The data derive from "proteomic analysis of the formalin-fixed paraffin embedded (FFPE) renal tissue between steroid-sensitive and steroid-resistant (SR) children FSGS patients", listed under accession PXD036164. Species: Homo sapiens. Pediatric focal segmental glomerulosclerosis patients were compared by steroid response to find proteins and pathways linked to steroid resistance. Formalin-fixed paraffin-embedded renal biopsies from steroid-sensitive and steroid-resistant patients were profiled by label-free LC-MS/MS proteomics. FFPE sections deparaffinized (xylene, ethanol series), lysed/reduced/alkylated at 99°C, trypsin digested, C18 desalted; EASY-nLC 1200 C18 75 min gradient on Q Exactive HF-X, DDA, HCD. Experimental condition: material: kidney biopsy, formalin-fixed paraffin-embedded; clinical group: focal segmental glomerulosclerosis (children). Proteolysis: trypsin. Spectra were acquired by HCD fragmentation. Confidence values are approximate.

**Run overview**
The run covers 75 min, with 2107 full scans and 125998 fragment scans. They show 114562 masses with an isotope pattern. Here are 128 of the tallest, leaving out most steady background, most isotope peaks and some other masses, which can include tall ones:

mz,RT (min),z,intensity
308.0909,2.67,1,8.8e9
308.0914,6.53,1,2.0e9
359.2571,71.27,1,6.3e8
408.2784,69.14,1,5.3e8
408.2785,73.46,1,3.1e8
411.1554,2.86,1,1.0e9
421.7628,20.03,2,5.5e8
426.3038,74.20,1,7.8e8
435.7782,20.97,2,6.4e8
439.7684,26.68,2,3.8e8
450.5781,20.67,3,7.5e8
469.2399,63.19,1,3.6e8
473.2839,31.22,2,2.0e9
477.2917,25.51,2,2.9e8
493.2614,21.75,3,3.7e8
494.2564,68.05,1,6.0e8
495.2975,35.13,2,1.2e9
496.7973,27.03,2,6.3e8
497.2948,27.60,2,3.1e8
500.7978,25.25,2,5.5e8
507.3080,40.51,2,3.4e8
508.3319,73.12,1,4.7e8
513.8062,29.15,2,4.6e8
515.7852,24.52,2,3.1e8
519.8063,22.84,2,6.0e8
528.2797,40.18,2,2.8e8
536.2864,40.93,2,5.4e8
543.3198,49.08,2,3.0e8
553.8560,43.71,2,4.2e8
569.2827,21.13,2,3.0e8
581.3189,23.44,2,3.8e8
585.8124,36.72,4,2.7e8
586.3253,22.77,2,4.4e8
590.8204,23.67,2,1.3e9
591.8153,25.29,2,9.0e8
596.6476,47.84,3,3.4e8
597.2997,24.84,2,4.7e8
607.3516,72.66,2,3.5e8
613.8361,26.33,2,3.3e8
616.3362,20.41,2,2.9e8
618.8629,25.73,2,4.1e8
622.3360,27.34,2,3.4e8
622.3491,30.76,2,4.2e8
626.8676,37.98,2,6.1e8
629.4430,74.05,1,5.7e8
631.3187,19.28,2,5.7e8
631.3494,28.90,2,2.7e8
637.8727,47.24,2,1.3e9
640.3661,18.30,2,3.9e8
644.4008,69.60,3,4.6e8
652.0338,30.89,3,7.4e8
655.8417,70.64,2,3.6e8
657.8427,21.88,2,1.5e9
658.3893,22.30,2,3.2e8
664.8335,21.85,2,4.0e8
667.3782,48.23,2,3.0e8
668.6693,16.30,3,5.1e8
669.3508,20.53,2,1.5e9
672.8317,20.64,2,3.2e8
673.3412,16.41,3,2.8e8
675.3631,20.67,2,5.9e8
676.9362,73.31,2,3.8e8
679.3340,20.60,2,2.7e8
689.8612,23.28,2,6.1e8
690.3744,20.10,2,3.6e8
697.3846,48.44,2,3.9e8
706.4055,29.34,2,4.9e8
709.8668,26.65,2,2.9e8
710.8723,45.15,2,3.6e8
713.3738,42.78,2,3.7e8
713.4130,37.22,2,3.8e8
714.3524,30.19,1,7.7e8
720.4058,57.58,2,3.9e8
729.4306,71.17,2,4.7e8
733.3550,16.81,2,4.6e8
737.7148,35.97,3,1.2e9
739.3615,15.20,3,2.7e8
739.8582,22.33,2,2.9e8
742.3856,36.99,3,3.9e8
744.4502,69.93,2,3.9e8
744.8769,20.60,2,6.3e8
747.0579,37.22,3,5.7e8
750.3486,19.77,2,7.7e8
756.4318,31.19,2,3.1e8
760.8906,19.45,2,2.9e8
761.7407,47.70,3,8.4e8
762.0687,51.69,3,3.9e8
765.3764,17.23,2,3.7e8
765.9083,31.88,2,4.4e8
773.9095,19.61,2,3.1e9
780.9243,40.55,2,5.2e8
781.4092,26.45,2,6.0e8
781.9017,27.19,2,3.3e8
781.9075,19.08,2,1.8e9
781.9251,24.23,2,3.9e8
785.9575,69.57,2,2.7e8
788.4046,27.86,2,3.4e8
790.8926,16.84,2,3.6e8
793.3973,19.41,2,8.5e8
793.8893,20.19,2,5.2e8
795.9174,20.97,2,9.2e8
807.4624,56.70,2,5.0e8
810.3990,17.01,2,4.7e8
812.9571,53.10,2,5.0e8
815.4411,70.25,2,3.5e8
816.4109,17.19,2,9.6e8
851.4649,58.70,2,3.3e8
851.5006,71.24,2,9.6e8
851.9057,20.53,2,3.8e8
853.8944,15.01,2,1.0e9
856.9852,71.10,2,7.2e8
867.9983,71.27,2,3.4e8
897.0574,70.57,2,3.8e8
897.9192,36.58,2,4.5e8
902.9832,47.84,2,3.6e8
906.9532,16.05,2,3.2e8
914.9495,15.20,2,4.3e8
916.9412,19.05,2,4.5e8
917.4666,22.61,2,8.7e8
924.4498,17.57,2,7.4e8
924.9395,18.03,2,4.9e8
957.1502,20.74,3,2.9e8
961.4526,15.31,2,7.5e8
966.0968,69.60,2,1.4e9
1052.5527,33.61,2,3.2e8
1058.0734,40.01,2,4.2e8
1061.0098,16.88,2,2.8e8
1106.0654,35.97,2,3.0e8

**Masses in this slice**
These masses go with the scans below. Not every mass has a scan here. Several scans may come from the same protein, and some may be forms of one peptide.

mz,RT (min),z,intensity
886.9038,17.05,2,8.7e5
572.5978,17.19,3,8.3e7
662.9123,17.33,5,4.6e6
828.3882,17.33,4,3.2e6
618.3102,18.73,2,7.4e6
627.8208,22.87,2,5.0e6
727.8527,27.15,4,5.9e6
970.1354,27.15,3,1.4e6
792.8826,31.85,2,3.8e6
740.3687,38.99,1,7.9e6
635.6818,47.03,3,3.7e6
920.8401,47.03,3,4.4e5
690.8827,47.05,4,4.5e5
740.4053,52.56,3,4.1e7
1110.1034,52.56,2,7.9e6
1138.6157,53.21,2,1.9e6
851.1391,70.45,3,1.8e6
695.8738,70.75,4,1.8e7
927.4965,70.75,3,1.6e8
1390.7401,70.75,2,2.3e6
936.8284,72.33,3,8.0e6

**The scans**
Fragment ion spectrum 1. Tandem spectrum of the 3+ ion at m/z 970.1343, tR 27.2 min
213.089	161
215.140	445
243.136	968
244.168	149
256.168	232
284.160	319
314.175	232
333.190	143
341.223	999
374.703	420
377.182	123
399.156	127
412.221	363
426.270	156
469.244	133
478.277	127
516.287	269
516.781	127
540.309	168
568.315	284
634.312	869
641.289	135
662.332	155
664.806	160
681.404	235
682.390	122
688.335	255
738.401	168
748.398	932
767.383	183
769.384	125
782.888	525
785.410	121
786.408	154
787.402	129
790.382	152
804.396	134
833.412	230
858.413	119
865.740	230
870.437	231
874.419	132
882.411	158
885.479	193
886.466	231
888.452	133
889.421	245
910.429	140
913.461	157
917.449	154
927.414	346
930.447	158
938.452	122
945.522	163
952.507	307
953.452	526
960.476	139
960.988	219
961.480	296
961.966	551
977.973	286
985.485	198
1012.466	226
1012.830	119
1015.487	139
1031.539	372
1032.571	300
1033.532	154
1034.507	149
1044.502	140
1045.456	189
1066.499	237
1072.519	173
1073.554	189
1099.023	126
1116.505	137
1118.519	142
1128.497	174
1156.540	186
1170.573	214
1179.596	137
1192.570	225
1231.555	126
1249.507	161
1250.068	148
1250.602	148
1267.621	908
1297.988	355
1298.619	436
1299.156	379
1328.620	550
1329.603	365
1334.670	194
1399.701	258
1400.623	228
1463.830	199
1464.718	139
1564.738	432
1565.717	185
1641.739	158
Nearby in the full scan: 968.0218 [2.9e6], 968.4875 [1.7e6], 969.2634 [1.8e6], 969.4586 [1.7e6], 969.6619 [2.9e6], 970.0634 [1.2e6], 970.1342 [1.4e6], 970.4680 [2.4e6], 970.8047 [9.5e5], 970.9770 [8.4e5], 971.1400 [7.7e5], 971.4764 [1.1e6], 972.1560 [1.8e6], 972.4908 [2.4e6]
Hits:
  LEAPDADELPK(+14.02)GEFDPGQDTYQHPPK (low)
  LEAPDADELPKGE(+14.02)FDPGQDTYQHPPK (very low)
  LEAPDADELPKGEFD(+14.02)PGQDTYQHPPK (very low)
Positional isomers that this scan does not fully resolve.
Peak annotations for the first candidate: 244.168 [y2], 341.223 [y3], 478.277 [y4], 769.384 [y6], 870.437 [y7], 985.485 [y8], 1170.573 [y10], 1267.621 [y11], 634.312 [y11^2], 977.973 [y17^2], 1034.507 [y18^2], 1099.023 [y19^2], 1156.540 [y20^2], 865.740 [y23^3], 243.136 [b2], 314.175 [b3], 1250.602 [b12], 1641.739 [b15], 889.421 [b17-H2O^2], 953.452 [b18-H2O^2], 215.140 [a2], 399.156 [int(PDAD)], 688.335 [int(PK(+14.02)GEFD)]

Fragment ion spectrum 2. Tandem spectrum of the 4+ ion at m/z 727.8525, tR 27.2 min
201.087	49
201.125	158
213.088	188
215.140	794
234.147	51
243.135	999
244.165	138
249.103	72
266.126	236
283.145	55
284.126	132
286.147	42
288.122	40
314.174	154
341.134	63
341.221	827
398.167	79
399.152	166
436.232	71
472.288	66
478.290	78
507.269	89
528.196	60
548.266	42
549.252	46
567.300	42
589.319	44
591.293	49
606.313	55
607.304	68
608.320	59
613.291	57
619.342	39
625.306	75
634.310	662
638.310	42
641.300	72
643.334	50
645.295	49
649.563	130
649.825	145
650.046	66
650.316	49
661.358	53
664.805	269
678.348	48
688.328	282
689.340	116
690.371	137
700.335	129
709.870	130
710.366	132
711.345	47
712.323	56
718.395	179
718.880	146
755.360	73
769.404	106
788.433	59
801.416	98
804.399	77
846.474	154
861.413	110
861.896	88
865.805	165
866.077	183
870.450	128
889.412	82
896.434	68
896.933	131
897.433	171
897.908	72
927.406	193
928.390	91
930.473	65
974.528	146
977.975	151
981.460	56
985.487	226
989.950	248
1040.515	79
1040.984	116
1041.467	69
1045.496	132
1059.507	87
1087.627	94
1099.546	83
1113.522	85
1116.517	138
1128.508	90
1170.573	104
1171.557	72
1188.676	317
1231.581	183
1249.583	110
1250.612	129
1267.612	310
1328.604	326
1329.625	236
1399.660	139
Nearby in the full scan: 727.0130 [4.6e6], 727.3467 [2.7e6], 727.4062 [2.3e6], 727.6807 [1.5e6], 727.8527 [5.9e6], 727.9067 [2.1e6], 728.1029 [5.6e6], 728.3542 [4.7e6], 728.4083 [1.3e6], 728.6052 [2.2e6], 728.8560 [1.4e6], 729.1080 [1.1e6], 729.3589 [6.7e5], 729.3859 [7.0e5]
Hits:
  LEAPDADELPK(+14.02)GEFDPGQDTYQHPPK (low)
  LEAPDADELPKGE(+14.02)FDPGQDTYQHPPK (very low)
  LEAPDADELPKGEFD(+14.02)PGQDTYQHPPK (very low)
Positional isomers that this scan does not fully resolve.
Peak annotations for the first candidate: 244.165 [y2], 341.221 [y3], 769.404 [y6], 870.450 [y7], 985.487 [y8], 1113.522 [y9], 1170.573 [y10], 1267.612 [y11], 634.310 [y11^2], 977.975 [y17^2], 1249.583 [y22^2], 649.563 [y23^4], 889.412 [y24^3], 243.135 [b2], 314.174 [b3], 712.323 [b7], 1250.612 [b12], 589.319 [y5-NH3], 548.266 [y9-H2O^2], 625.306 [y11-H2O^2], 755.360 [b14-NH3^2], 861.413 [b16-NH3^2], 215.140 [a2], 284.126 [int(APD)], 398.167 [int(DPGQ)], 399.152 [int(PDAD)], 528.196 [int(PDADE)]

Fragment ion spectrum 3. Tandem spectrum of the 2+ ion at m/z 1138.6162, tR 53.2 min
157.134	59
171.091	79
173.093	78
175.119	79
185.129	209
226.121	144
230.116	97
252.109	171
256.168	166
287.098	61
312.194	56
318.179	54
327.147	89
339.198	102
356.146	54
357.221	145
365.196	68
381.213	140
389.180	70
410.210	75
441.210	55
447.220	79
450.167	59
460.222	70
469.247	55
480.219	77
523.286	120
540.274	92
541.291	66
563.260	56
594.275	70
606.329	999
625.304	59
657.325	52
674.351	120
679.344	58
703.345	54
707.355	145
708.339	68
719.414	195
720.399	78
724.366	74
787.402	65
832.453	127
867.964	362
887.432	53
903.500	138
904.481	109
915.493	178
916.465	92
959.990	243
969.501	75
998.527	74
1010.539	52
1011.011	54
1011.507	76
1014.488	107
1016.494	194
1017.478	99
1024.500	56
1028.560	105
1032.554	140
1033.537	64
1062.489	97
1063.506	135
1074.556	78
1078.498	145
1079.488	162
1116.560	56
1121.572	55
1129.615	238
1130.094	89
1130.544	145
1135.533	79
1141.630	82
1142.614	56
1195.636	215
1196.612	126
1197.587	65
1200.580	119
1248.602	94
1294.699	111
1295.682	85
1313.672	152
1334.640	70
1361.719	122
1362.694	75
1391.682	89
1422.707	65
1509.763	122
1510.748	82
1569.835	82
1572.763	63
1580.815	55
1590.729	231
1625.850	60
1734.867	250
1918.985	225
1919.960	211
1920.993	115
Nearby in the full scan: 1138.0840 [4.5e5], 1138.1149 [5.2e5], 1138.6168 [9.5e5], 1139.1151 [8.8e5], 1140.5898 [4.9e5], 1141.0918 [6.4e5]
Hits:
  LAATPSPGASQVYEALLPQYAK picked at isotope +1 (fairly high)
Peak annotations: 381.213 [y3], 606.329 [y5], 719.414 [y6], 1032.554 [y9], 1195.636 [y10], 1294.699 [y11], 1580.815 [y14], 867.964 [y16^2], 1918.985 [y18], 959.990 [y18^2], 1010.539 [y19^2], 185.129 [b2], 256.168 [b3], 541.291 [b6], 339.198 [b4-H2O], 523.286 [b6-H2O], 157.134 [a2], 226.121 [int(PGA)], 389.180 [int(PQY)], 441.210 [int(PGASQ)], 460.222 [int(PQYA)], 540.274 [int(PGASQV)]

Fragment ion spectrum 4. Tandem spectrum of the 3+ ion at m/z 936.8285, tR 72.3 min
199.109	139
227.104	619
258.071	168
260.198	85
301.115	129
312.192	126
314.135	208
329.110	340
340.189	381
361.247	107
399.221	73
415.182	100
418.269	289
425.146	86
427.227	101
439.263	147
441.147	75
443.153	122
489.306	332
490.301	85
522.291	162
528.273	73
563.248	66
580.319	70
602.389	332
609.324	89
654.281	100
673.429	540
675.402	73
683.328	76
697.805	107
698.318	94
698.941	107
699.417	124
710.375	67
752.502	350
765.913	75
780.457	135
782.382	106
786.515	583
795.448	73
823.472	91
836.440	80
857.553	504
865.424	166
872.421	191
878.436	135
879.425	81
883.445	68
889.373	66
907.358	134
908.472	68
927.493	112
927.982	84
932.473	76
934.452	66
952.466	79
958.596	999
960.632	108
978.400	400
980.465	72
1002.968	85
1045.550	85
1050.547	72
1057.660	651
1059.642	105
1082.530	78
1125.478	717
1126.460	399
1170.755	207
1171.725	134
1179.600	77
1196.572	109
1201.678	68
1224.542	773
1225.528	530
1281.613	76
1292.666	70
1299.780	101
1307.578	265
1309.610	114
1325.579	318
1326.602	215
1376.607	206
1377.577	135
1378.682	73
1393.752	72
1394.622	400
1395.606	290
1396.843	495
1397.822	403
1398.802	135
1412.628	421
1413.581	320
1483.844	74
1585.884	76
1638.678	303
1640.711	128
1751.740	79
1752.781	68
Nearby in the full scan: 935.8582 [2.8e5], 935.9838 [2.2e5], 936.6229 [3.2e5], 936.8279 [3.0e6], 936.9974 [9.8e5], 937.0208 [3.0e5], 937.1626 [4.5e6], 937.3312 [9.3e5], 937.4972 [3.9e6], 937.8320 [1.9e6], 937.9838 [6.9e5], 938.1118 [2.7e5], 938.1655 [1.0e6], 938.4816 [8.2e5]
Hits:
  (+27.99)-NDANPETHAFVTSPEIVTALAIAGTLK (medium)
Peak annotations: 260.198 [y2], 361.247 [y3], 418.269 [y4], 489.306 [y5], 602.389 [y6], 673.429 [y7], 786.515 [y8], 857.553 [y9], 958.596 [y10], 1057.660 [y11], 1170.755 [y12], 1299.780 [y13], 1396.843 [y14], 258.071 [b2], 329.110 [b3], 443.153 [b4], 907.358 [b8], 978.400 [b9], 1125.478 [b10], 1224.542 [b11], 1325.579 [b12], 1412.628 [b13], 1638.678 [b15], 425.146 [b4-H2O], 1307.578 [b12-H2O], 654.281 [b12-H2O^2], 1394.622 [b13-H2O], 1395.606 [b13-NH3], 697.805 [b13-H2O^2], 1002.968 [b19-H2O^2], 301.115 [a3], 199.109 [int(PE-CO)], 227.104 [int(PE)], 314.135 [int(SPE)], 340.189 [int(PEI)], 415.182 [int(TSPE)]

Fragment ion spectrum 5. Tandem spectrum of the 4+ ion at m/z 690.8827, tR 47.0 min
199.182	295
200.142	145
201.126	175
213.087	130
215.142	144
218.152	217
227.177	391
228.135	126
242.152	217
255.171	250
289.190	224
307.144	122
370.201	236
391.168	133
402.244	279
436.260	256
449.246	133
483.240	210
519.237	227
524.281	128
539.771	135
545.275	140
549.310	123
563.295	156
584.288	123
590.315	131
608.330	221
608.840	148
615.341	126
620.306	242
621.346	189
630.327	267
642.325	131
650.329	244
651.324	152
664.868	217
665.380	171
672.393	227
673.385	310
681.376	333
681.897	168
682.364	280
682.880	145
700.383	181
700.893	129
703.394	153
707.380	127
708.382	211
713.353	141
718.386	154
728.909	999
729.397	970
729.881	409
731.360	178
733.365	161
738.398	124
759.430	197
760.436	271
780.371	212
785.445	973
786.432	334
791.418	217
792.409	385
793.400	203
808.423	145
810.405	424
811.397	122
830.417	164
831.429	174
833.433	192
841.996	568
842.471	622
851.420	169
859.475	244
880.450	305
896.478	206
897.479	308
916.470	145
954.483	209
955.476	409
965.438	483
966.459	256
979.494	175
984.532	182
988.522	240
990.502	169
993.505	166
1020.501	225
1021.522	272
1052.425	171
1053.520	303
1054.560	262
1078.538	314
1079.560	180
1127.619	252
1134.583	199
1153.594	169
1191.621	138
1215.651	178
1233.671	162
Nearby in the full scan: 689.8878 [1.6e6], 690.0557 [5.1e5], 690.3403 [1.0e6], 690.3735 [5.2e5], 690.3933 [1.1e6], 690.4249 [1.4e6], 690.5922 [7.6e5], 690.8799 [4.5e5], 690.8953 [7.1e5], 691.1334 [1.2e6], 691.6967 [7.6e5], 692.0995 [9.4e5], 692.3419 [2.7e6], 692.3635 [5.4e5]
Hits:
  GHLDNISNNLLIGAINIENGK(+14.02)ANSVR (low)
Peak annotations: 859.475 [y8], 988.522 [y9], 1215.651 [y11], 608.330 [y11^2], 664.868 [y12^2], 700.383 [y13^2], 728.909 [y14^2], 785.445 [y15^2], 841.996 [y16^2], 650.329 [b6], 851.420 [b8], 965.438 [b9], 1078.538 [b10], 539.771 [b10^2], 1191.621 [b11], 681.376 [b13^2], 519.237 [b5-H2O], 708.382 [b14-NH3^2], 242.152 [int(IGA)]

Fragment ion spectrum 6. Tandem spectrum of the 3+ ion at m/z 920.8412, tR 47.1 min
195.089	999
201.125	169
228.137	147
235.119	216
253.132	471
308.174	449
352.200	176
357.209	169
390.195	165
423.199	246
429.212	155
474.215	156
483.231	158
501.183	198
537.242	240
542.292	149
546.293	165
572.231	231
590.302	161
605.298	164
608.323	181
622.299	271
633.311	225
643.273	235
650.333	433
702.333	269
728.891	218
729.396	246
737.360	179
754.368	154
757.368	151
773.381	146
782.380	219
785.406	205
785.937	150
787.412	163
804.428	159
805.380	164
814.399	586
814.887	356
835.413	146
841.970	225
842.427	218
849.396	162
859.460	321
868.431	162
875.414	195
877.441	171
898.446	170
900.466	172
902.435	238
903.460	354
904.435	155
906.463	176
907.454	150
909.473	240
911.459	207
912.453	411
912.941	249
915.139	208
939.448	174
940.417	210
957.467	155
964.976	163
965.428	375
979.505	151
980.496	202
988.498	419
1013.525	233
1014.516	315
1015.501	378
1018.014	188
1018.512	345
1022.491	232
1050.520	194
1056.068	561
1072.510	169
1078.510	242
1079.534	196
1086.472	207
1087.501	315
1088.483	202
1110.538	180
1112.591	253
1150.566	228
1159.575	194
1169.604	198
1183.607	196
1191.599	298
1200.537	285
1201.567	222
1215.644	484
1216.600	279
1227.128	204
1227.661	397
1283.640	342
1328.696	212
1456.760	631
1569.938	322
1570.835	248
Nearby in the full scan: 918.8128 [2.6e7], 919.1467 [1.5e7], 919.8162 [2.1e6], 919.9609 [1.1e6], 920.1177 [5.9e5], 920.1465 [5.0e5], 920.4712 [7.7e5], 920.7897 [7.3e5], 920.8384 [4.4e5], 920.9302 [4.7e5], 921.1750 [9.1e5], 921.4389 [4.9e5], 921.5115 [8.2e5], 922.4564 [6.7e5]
Hits:
  GHLDNISNNLLIGAINIENGK(+14.02)ANSVR (fairly high)
Peak annotations: 546.293 [y5], 859.460 [y8], 988.498 [y9], 1215.644 [y11], 608.323 [y11^2], 1328.696 [y12], 1456.760 [y14], 728.891 [y14^2], 841.970 [y16^2], 1056.068 [y20^2], 1227.128 [y23^2], 195.089 [b2], 308.174 [b3], 423.199 [b4], 537.242 [b5], 650.333 [b6], 737.360 [b7], 965.428 [b9], 483.231 [b9^2], 1078.510 [b10], 1191.599 [b11], 842.427 [y8-NH3], 542.292 [y10-H2O^2], 633.311 [b6-NH3], 474.215 [b9-H2O^2], 1050.520 [a10], 915.139 [parent-NH3^3], 729.396 [y14^2 isotope]

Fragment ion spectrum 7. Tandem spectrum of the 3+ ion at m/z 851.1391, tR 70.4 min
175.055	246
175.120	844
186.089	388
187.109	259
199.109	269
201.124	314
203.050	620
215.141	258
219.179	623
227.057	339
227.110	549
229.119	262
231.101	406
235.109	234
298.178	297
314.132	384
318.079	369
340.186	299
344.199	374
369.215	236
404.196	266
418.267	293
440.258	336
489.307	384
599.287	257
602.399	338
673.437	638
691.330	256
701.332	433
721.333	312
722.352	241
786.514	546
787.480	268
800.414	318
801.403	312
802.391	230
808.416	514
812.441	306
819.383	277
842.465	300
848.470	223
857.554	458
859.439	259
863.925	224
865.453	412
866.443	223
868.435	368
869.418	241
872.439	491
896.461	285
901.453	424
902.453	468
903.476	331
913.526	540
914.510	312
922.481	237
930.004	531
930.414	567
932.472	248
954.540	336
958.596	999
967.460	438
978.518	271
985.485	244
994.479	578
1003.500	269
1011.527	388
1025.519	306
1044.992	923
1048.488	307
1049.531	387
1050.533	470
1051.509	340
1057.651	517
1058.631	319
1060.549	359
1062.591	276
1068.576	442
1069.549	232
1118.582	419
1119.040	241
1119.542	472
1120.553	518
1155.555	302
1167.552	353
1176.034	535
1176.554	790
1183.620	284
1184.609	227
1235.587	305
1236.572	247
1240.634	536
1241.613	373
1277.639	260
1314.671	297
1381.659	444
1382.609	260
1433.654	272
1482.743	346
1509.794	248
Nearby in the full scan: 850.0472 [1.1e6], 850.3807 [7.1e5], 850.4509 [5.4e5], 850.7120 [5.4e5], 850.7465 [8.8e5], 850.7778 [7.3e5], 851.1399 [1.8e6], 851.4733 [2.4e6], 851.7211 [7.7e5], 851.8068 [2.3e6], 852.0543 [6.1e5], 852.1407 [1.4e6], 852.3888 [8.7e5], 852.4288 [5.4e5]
Hits:
  ANPETHAFVTSPEIVTALAIAGTLK (high)
Peak annotations: 418.267 [y4], 489.307 [y5], 602.399 [y6], 673.437 [y7], 786.514 [y8], 857.554 [y9], 958.596 [y10], 1057.651 [y11], 186.089 [b2], 721.333 [b7], 967.460 [b9], 1155.555 [b11], 1381.659 [b13], 691.330 [b13^2], 201.124 [y4-NH3^2], 1051.509 [b10-NH3], 1235.587 [b12-NH3]

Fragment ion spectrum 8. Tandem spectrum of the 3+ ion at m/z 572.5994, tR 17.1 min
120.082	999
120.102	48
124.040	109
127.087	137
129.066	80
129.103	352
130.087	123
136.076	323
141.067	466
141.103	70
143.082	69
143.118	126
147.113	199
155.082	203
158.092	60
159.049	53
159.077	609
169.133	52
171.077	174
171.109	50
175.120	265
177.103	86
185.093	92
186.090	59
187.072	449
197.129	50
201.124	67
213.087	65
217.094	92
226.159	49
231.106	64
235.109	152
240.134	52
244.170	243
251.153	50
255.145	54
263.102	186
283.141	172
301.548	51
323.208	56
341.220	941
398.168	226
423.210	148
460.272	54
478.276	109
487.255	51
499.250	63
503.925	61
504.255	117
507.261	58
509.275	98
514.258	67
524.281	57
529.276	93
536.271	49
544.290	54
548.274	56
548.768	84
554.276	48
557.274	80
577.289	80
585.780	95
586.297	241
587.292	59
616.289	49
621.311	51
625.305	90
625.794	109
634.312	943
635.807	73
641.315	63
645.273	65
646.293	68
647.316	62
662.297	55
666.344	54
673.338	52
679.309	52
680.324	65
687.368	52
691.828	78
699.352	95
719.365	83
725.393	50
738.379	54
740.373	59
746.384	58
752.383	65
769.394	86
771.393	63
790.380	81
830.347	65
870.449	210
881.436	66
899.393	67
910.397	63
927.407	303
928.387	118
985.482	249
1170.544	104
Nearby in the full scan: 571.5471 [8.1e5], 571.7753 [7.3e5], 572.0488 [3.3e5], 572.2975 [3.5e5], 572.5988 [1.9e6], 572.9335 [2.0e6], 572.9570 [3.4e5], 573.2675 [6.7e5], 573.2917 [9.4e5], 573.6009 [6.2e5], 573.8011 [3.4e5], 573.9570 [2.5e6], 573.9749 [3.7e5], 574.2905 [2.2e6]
Hits:
  GEFDPGQDTYQHPPK (high)
Peak annotations: 147.113 [y1], 244.170 [y2], 341.220 [y3], 478.276 [y4], 769.394 [y6], 870.449 [y7], 985.482 [y8], 557.274 [y9^2], 1170.544 [y10], 585.780 [y10^2], 634.312 [y11^2], 691.828 [y12^2], 187.072 [b2], 129.103 [y1-H2O], 130.087 [y1-NH3], 323.208 [y3-H2O], 460.272 [y4-H2O], 752.383 [y6-NH3], 548.274 [y9-H2O^2], 625.305 [y11-H2O^2], 625.794 [y11-NH3^2], 159.077 [a2], 127.087 [int(PG-CO)], 155.082 [int(PG)], 158.092 [int(GQ-CO)], 185.093 [int(DP-CO)], 186.090 [int(GQ)], 213.087 [int(DP)], 235.109 [int(FD-CO)], 263.102 [int(FD)], 283.141 [int(PGQ)], 398.168 [int(DPGQ)], 120.082 [imm(F)], 136.076 [imm(Y)]

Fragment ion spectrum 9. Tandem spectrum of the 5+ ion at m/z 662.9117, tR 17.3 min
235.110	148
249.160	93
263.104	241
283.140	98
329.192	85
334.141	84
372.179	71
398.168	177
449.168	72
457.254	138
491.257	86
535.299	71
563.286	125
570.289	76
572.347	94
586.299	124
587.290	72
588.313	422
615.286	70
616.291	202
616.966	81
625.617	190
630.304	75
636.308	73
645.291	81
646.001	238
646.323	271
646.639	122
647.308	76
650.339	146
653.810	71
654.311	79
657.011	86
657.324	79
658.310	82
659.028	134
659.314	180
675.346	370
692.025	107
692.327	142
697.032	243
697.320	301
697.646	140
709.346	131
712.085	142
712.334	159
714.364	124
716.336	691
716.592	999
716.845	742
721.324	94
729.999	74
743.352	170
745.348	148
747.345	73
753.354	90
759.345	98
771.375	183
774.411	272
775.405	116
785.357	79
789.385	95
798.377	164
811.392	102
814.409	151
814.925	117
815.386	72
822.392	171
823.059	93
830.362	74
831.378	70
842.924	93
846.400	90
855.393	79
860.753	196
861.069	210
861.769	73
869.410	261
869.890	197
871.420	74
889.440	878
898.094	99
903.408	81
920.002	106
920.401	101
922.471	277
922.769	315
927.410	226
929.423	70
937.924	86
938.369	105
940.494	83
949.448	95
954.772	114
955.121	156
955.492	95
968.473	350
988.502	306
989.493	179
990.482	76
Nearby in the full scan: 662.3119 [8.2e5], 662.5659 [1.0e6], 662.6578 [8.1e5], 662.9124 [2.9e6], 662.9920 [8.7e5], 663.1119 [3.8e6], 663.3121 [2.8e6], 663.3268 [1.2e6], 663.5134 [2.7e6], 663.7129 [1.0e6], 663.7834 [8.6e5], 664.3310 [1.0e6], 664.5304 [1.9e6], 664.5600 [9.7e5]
Hits:
  GEFDPGQDTYQHPPK(+14.02)DSSGQHVDVSPTSQR (very low)
  GEFDPGQDTYQHPPKD(+14.02)SSGQHVDVSPTSQR (very low)
Positional isomers that this scan does not fully resolve.
Peak annotations for the first candidate: 491.257 [y4], 588.313 [y5], 675.346 [y6], 774.411 [y7], 889.440 [y8], 988.502 [y9], 563.286 [y10^2], 871.420 [y16^2], 968.473 [y18^2], 646.001 [y18^3], 822.392 [y22^3], 860.753 [y23^3], 954.772 [y26^3], 334.141 [b3], 449.168 [b4], 570.289 [y5-H2O], 657.324 [y6-H2O], 658.310 [y6-NH3], 647.308 [y12-NH3^2], 659.314 [parent-H2O^5], 283.140 [int(PGQ)], 398.168 [int(DPGQ)]

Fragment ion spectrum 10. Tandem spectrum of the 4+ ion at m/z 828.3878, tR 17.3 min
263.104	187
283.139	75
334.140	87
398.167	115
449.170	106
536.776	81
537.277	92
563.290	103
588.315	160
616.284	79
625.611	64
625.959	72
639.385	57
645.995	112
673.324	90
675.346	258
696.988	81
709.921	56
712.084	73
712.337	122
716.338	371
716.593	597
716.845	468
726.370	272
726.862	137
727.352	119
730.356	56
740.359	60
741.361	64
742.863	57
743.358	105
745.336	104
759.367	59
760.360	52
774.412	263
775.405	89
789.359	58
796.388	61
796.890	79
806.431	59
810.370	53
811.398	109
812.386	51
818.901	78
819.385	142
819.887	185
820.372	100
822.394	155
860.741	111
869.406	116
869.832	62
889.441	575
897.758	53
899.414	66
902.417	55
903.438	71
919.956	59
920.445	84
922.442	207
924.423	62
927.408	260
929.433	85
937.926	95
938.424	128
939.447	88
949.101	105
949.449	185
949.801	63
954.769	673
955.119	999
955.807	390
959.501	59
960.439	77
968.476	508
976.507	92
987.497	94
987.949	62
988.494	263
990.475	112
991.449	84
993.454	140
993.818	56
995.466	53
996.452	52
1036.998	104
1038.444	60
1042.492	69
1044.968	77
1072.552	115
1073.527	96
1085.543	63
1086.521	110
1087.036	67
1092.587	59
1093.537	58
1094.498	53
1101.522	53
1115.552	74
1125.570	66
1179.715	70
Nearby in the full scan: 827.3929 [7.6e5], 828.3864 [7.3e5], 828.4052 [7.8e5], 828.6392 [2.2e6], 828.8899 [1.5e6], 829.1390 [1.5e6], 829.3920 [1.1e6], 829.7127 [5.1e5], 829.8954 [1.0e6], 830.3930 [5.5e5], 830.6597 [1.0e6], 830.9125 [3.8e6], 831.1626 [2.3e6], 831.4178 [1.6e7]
Hits: unidentified

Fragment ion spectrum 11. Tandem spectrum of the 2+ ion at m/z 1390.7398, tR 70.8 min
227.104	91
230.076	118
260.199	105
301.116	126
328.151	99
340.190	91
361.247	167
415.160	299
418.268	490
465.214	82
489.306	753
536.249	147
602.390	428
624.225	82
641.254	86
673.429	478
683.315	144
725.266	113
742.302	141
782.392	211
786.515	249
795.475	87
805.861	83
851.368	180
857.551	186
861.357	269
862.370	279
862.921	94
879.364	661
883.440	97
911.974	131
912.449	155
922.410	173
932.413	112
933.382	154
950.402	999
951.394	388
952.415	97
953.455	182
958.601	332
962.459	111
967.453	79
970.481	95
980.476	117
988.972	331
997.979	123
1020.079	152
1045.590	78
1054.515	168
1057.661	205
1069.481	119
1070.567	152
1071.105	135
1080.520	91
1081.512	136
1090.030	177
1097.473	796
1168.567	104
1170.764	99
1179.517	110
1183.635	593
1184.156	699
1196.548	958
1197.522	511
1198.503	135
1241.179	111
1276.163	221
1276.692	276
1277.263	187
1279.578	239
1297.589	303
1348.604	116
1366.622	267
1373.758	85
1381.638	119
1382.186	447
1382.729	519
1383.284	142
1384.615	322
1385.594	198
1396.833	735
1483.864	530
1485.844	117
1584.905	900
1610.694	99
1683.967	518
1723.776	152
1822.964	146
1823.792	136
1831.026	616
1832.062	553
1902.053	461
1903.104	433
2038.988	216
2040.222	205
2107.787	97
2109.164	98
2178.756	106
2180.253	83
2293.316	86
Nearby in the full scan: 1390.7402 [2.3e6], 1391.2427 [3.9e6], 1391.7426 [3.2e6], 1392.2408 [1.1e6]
Against scan 7, this peptide measures about 229.07 Da heavier. The peaks in common include that scan's y4, y5, y6, y7, y8, y9, y10 and y11. Shifted by that mass: scan 7's b2 to 415.160 (b4 here), b7 to 950.402 (b9 here), b9 to 1196.548 (b11 here), b11 to 1384.615 (b13 here), b13 to 1610.694 (b15 here).
Hits:
  NDANPETHAFVTSPEIVTALAIAGTLK (high)
Peak annotations: 260.199 [y2], 361.247 [y3], 418.268 [y4], 489.306 [y5], 602.390 [y6], 673.429 [y7], 786.515 [y8], 857.551 [y9], 958.601 [y10], 1057.661 [y11], 1170.764 [y12], 1396.833 [y14], 1483.864 [y15], 1584.905 [y16], 1683.967 [y17], 1831.026 [y18], 1020.079 [y20^2], 1183.635 [y23^2], 230.076 [b2], 301.116 [b3], 415.160 [b4], 641.254 [b6], 742.302 [b7], 879.364 [b8], 950.402 [b9], 1097.473 [b10], 1196.548 [b11], 1297.589 [b12], 1384.615 [b13], 1610.694 [b15], 805.861 [b15^2], 1723.776 [b16], 962.459 [b18^2], 997.979 [b19^2], 1054.515 [b20^2], 1090.030 [b21^2], 624.225 [b6-NH3], 725.266 [b7-NH3], 861.357 [b8-H2O], 933.382 [b9-NH3], 1179.517 [b11-NH3], 1279.578 [b12-H2O], 1366.622 [b13-H2O], 953.455 [b18-H2O^2], 988.972 [b19-H2O^2], 1081.512 [b21-NH3^2], 851.368 [a8], 922.410 [a9], 227.104 [int(PE)], 328.151 [int(PET)], 340.190 [int(PEI)], 465.214 [int(PETH)], 536.249 [int(PETHA)], 683.315 [int(PETHAF)]

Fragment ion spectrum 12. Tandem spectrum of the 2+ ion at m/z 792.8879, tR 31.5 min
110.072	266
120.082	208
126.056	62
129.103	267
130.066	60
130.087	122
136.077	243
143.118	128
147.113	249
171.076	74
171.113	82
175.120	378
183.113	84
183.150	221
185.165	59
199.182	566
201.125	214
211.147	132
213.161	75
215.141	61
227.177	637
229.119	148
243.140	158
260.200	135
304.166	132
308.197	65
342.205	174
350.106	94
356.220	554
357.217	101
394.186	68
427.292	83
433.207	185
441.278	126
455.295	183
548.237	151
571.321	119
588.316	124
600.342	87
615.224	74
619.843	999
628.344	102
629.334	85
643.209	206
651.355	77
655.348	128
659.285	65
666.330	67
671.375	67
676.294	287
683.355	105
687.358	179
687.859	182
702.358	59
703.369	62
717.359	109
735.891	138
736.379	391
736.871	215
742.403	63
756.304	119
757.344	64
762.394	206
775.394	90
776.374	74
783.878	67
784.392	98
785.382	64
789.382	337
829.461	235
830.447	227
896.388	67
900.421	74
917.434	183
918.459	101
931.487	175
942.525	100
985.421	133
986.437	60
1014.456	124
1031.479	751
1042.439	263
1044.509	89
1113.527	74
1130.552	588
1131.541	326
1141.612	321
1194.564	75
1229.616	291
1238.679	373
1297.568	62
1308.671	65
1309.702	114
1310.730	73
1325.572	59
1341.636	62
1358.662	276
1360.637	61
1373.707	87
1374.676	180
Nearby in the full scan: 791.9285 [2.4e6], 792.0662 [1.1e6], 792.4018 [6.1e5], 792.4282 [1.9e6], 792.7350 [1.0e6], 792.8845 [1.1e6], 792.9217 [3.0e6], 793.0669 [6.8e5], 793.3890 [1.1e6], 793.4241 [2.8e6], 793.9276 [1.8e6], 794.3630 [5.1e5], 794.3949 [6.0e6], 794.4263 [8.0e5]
Hits: unknown

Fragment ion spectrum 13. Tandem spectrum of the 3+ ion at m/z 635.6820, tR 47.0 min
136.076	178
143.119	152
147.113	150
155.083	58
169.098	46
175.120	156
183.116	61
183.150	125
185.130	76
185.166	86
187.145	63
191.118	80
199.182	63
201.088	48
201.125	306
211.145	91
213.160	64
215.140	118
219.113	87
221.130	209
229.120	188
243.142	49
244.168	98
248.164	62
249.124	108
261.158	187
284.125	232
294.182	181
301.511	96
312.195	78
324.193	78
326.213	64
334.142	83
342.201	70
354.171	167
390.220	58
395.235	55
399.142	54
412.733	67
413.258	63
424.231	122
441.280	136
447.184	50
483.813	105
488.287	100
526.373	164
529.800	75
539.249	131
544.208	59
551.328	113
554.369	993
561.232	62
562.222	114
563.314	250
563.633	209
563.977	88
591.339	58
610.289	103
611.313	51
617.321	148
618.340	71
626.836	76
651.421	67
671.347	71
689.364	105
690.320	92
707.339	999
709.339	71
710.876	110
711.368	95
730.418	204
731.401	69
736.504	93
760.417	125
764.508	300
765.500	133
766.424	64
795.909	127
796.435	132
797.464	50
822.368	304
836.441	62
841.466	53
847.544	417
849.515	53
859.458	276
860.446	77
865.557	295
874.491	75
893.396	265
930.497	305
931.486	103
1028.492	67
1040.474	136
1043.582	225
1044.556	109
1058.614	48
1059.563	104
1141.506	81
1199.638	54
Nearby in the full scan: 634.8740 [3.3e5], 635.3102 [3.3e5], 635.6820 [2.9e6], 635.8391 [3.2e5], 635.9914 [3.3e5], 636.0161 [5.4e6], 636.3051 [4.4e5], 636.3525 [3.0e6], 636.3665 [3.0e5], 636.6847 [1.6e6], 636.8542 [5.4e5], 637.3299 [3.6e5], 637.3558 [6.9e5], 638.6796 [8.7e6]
Hits:
  K(+14.02)QGLLPLTFADPADYNK (fairly high)
Peak annotations: 147.113 [y1], 261.158 [y2], 539.249 [y4], 610.289 [y5], 707.339 [y6], 354.171 [y6^2], 822.368 [y7], 893.396 [y8], 1040.474 [y9], 1141.506 [y10], 441.280 [b4], 554.369 [b5], 651.421 [b6], 326.213 [b6^2], 764.508 [b7], 865.557 [b8], 690.320 [y6-NH3], 847.544 [b8-H2O], 591.339 [b11-NH3^2], 526.373 [a5], 284.125 [int(ADP)], 294.182 [int(PLT-H2O)], 312.195 [int(PLT)], 334.142 [int(FAD)], 561.232 [int(PADYN)], 136.076 [imm(Y)]

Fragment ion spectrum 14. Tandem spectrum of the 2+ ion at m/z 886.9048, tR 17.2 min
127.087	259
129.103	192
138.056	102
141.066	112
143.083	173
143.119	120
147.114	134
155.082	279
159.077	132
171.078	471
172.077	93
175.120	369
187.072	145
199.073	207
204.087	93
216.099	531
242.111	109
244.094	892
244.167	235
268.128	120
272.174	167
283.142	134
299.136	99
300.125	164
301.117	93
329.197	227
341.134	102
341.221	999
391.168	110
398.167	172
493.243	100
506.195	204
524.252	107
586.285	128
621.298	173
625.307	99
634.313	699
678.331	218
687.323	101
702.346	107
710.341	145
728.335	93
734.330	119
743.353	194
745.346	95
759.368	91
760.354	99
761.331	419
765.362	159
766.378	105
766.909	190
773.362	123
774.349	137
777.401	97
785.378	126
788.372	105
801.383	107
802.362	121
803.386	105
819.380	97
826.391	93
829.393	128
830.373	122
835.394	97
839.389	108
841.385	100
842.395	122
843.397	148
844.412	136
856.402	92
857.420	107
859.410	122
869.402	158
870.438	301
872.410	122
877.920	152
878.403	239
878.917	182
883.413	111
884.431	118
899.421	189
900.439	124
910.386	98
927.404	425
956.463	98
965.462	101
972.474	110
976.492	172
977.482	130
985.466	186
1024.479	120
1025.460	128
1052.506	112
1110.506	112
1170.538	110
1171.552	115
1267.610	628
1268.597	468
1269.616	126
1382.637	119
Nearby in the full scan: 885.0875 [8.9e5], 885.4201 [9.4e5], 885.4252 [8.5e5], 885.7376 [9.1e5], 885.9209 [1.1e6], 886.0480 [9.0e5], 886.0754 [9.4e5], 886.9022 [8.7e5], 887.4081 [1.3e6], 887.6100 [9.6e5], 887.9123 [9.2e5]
Compared with scan 8, this peptide measures about 57.02 Da heavier. Recurring here: that scan's y1, y2, y3, y7, y8, y10 and y11^2. Shifted by that mass: that scan's b2 to 244.094.
Hits:
  (+57.02)-GEFDPGQDTYQHPPK (low)
  GE(+57.02)FDPGQDTYQHPPK (very low)
Positional isomers that this scan does not fully resolve.
Peak annotations for the first candidate: 147.114 [y1], 244.167 [y2], 341.221 [y3], 870.438 [y7], 985.466 [y8], 493.243 [y8^2], 1170.538 [y10], 1267.610 [y11], 634.313 [y11^2], 1382.637 [y12], 765.362 [y13^2], 244.094 [b2], 391.168 [b3], 506.195 [b4], 129.103 [y1-H2O], 625.307 [y11-H2O^2], 216.099 [a2], 878.403 [parent-NH3^2], 283.142 [int(PGQ)], 301.117 [int(GQD)], 398.167 [int(DPGQ)]

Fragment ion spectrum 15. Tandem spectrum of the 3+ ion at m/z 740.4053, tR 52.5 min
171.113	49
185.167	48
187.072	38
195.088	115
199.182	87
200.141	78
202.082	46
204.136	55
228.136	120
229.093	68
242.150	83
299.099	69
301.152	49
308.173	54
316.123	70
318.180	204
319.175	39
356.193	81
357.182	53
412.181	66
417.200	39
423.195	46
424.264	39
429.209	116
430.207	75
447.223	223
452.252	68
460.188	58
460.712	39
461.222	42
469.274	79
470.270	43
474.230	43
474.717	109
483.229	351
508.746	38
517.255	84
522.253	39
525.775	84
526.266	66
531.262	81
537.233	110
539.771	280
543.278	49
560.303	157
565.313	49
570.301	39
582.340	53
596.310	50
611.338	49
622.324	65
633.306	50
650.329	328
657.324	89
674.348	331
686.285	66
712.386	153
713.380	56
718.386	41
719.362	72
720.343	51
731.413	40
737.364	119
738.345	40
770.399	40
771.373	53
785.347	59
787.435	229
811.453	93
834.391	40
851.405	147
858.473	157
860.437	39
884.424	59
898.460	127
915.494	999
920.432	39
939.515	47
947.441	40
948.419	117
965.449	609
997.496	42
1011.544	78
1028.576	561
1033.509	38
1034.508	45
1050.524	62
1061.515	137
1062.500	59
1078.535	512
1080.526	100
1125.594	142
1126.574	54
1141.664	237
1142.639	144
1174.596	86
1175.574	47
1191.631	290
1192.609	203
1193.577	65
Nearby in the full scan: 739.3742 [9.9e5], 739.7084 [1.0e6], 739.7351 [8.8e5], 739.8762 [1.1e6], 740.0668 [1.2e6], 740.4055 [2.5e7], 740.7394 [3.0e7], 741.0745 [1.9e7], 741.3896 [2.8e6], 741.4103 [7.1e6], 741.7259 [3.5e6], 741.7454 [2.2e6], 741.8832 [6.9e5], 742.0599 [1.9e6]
Compared with scan 6, this peptide measures about 541.31 Da lighter. The peaks in common include scan 6's b2, b3, b6, b7, b9 and b9^2. Shifted by that mass: scan 6's y11 to 674.348 (y6 here).
Hits:
  GHLDNISNNLLIGAINIENGK (high)
Peak annotations: 204.136 [y2], 318.180 [y3], 447.223 [y4], 560.303 [y5], 674.348 [y6], 787.435 [y7], 858.473 [y8], 915.494 [y9], 1028.576 [y10], 1141.664 [y11], 195.088 [b2], 308.173 [b3], 650.329 [b6], 737.364 [b7], 851.405 [b8], 965.449 [b9], 483.229 [b9^2], 1078.535 [b10], 539.771 [b10^2], 596.310 [b11^2], 301.152 [y3-NH3], 429.209 [y4-H2O], 543.278 [y5-NH3], 657.324 [y6-NH3], 898.460 [y9-NH3], 1011.544 [y10-NH3], 633.306 [b6-NH3], 417.200 [b8-H2O^2], 947.441 [b9-H2O], 948.419 [b9-NH3], 474.717 [b9-NH3^2], 1061.515 [b10-NH3], 531.262 [b10-NH3^2], 1174.596 [b11-NH3], 171.113 [int(IG)], 200.141 [int(NI-CO)], 202.082 [int(SN)], 228.136 [int(NI)], 229.093 [int(NN)], 242.150 [int(IGA)], 356.193 [int(GAIN)], 357.182 [int(NIE)]

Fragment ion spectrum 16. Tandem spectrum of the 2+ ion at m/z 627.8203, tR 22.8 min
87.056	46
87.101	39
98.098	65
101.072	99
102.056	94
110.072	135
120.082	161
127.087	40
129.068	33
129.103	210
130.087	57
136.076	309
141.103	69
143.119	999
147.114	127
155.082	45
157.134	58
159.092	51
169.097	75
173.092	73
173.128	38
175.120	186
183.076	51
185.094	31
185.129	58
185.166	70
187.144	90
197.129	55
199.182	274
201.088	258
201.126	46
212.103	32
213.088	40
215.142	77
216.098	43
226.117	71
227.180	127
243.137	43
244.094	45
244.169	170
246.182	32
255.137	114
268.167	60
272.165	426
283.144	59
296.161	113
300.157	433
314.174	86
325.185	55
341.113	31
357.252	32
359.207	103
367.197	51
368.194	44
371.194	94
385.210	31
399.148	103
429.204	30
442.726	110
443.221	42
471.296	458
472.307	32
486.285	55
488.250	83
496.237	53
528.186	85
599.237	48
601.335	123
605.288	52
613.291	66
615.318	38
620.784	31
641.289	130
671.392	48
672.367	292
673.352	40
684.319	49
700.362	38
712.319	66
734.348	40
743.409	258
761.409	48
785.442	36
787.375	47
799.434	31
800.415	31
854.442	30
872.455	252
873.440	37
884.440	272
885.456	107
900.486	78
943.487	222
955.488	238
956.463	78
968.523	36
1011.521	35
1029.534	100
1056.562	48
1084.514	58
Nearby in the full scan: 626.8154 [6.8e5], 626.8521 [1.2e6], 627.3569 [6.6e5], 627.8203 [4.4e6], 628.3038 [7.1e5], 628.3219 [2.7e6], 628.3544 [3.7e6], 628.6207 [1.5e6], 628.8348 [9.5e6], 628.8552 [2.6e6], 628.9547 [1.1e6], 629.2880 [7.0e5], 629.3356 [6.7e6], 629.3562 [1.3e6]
Hits:
  (+57.02)-LEAPDADELPK (medium)
  LE(+57.02)APDADELPK (very low)
Positional isomers that this scan does not fully resolve.
Peak annotations for the first candidate: 147.114 [y1], 244.169 [y2], 357.252 [y3], 486.285 [y4], 601.335 [y5], 672.367 [y6], 787.375 [y7], 884.440 [y8], 442.726 [y8^2], 955.488 [y9], 1084.514 [y10], 300.157 [b2], 371.194 [b3], 129.103 [y1-H2O], 130.087 [y1-NH3], 143.119 [a1], 272.165 [a2], 102.056 [imm(E)]

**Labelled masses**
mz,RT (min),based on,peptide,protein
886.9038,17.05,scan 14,(+57.02)-GEFDPGQDTYQHPPK (uncertain),"ACO2, if the peptide is right"
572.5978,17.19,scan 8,GEFDPGQDTYQHPPK,ACO2
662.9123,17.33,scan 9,GEFDPGQDTYQHPPK(+14.02)DSSGQHVDVSPTSQR (only a guess),"ACO2, if the peptide is right"
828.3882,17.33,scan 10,unknown,-
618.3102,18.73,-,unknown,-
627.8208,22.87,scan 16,(+57.02)-LEAPDADELPK (uncertain),"ACO2, if the peptide is right"
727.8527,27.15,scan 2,LEAPDADELPK(+14.02)GEFDPGQDTYQHPPK (site uncertain),ACO2
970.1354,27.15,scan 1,LEAPDADELPK(+14.02)GEFDPGQDTYQHPPK (site uncertain),ACO2
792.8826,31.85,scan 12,unknown,-
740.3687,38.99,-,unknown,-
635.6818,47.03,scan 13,K(+14.02)QGLLPLTFADPADYNK,ACO2
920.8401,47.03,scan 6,GHLDNISNNLLIGAINIENGK(+14.02)ANSVR,ACO2
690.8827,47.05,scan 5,GHLDNISNNLLIGAINIENGK(+14.02)ANSVR (only a guess),"ACO2, if the peptide is right"
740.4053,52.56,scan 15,GHLDNISNNLLIGAINIENGK,ACO2
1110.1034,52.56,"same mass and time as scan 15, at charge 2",GHLDNISNNLLIGAINIENGK,ACO2
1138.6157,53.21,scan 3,LAATPSPGASQVYEALLPQYAK picked at isotope +1,-
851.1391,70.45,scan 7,ANPETHAFVTSPEIVTALAIAGTLK,ACO2
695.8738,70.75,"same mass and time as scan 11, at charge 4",NDANPETHAFVTSPEIVTALAIAGTLK,ACO2
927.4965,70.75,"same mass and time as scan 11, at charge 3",NDANPETHAFVTSPEIVTALAIAGTLK,ACO2
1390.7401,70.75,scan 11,NDANPETHAFVTSPEIVTALAIAGTLK,ACO2
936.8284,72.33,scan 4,(+27.99)-NDANPETHAFVTSPEIVTALAIAGTLK (uncertain),"ACO2, if the peptide is right"

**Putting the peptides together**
- Scans 1, 2, 6, 7, 8, 11, 13 and 15: 7 peptides of Aconitate hydratase, mitochondrial (ACO2, Q99798). These scans cover residues 480-506, 524-549, 608-633 and 701-717 of its 780 residues. Scans 4, 5, 9, 14 and 16 may belong here too.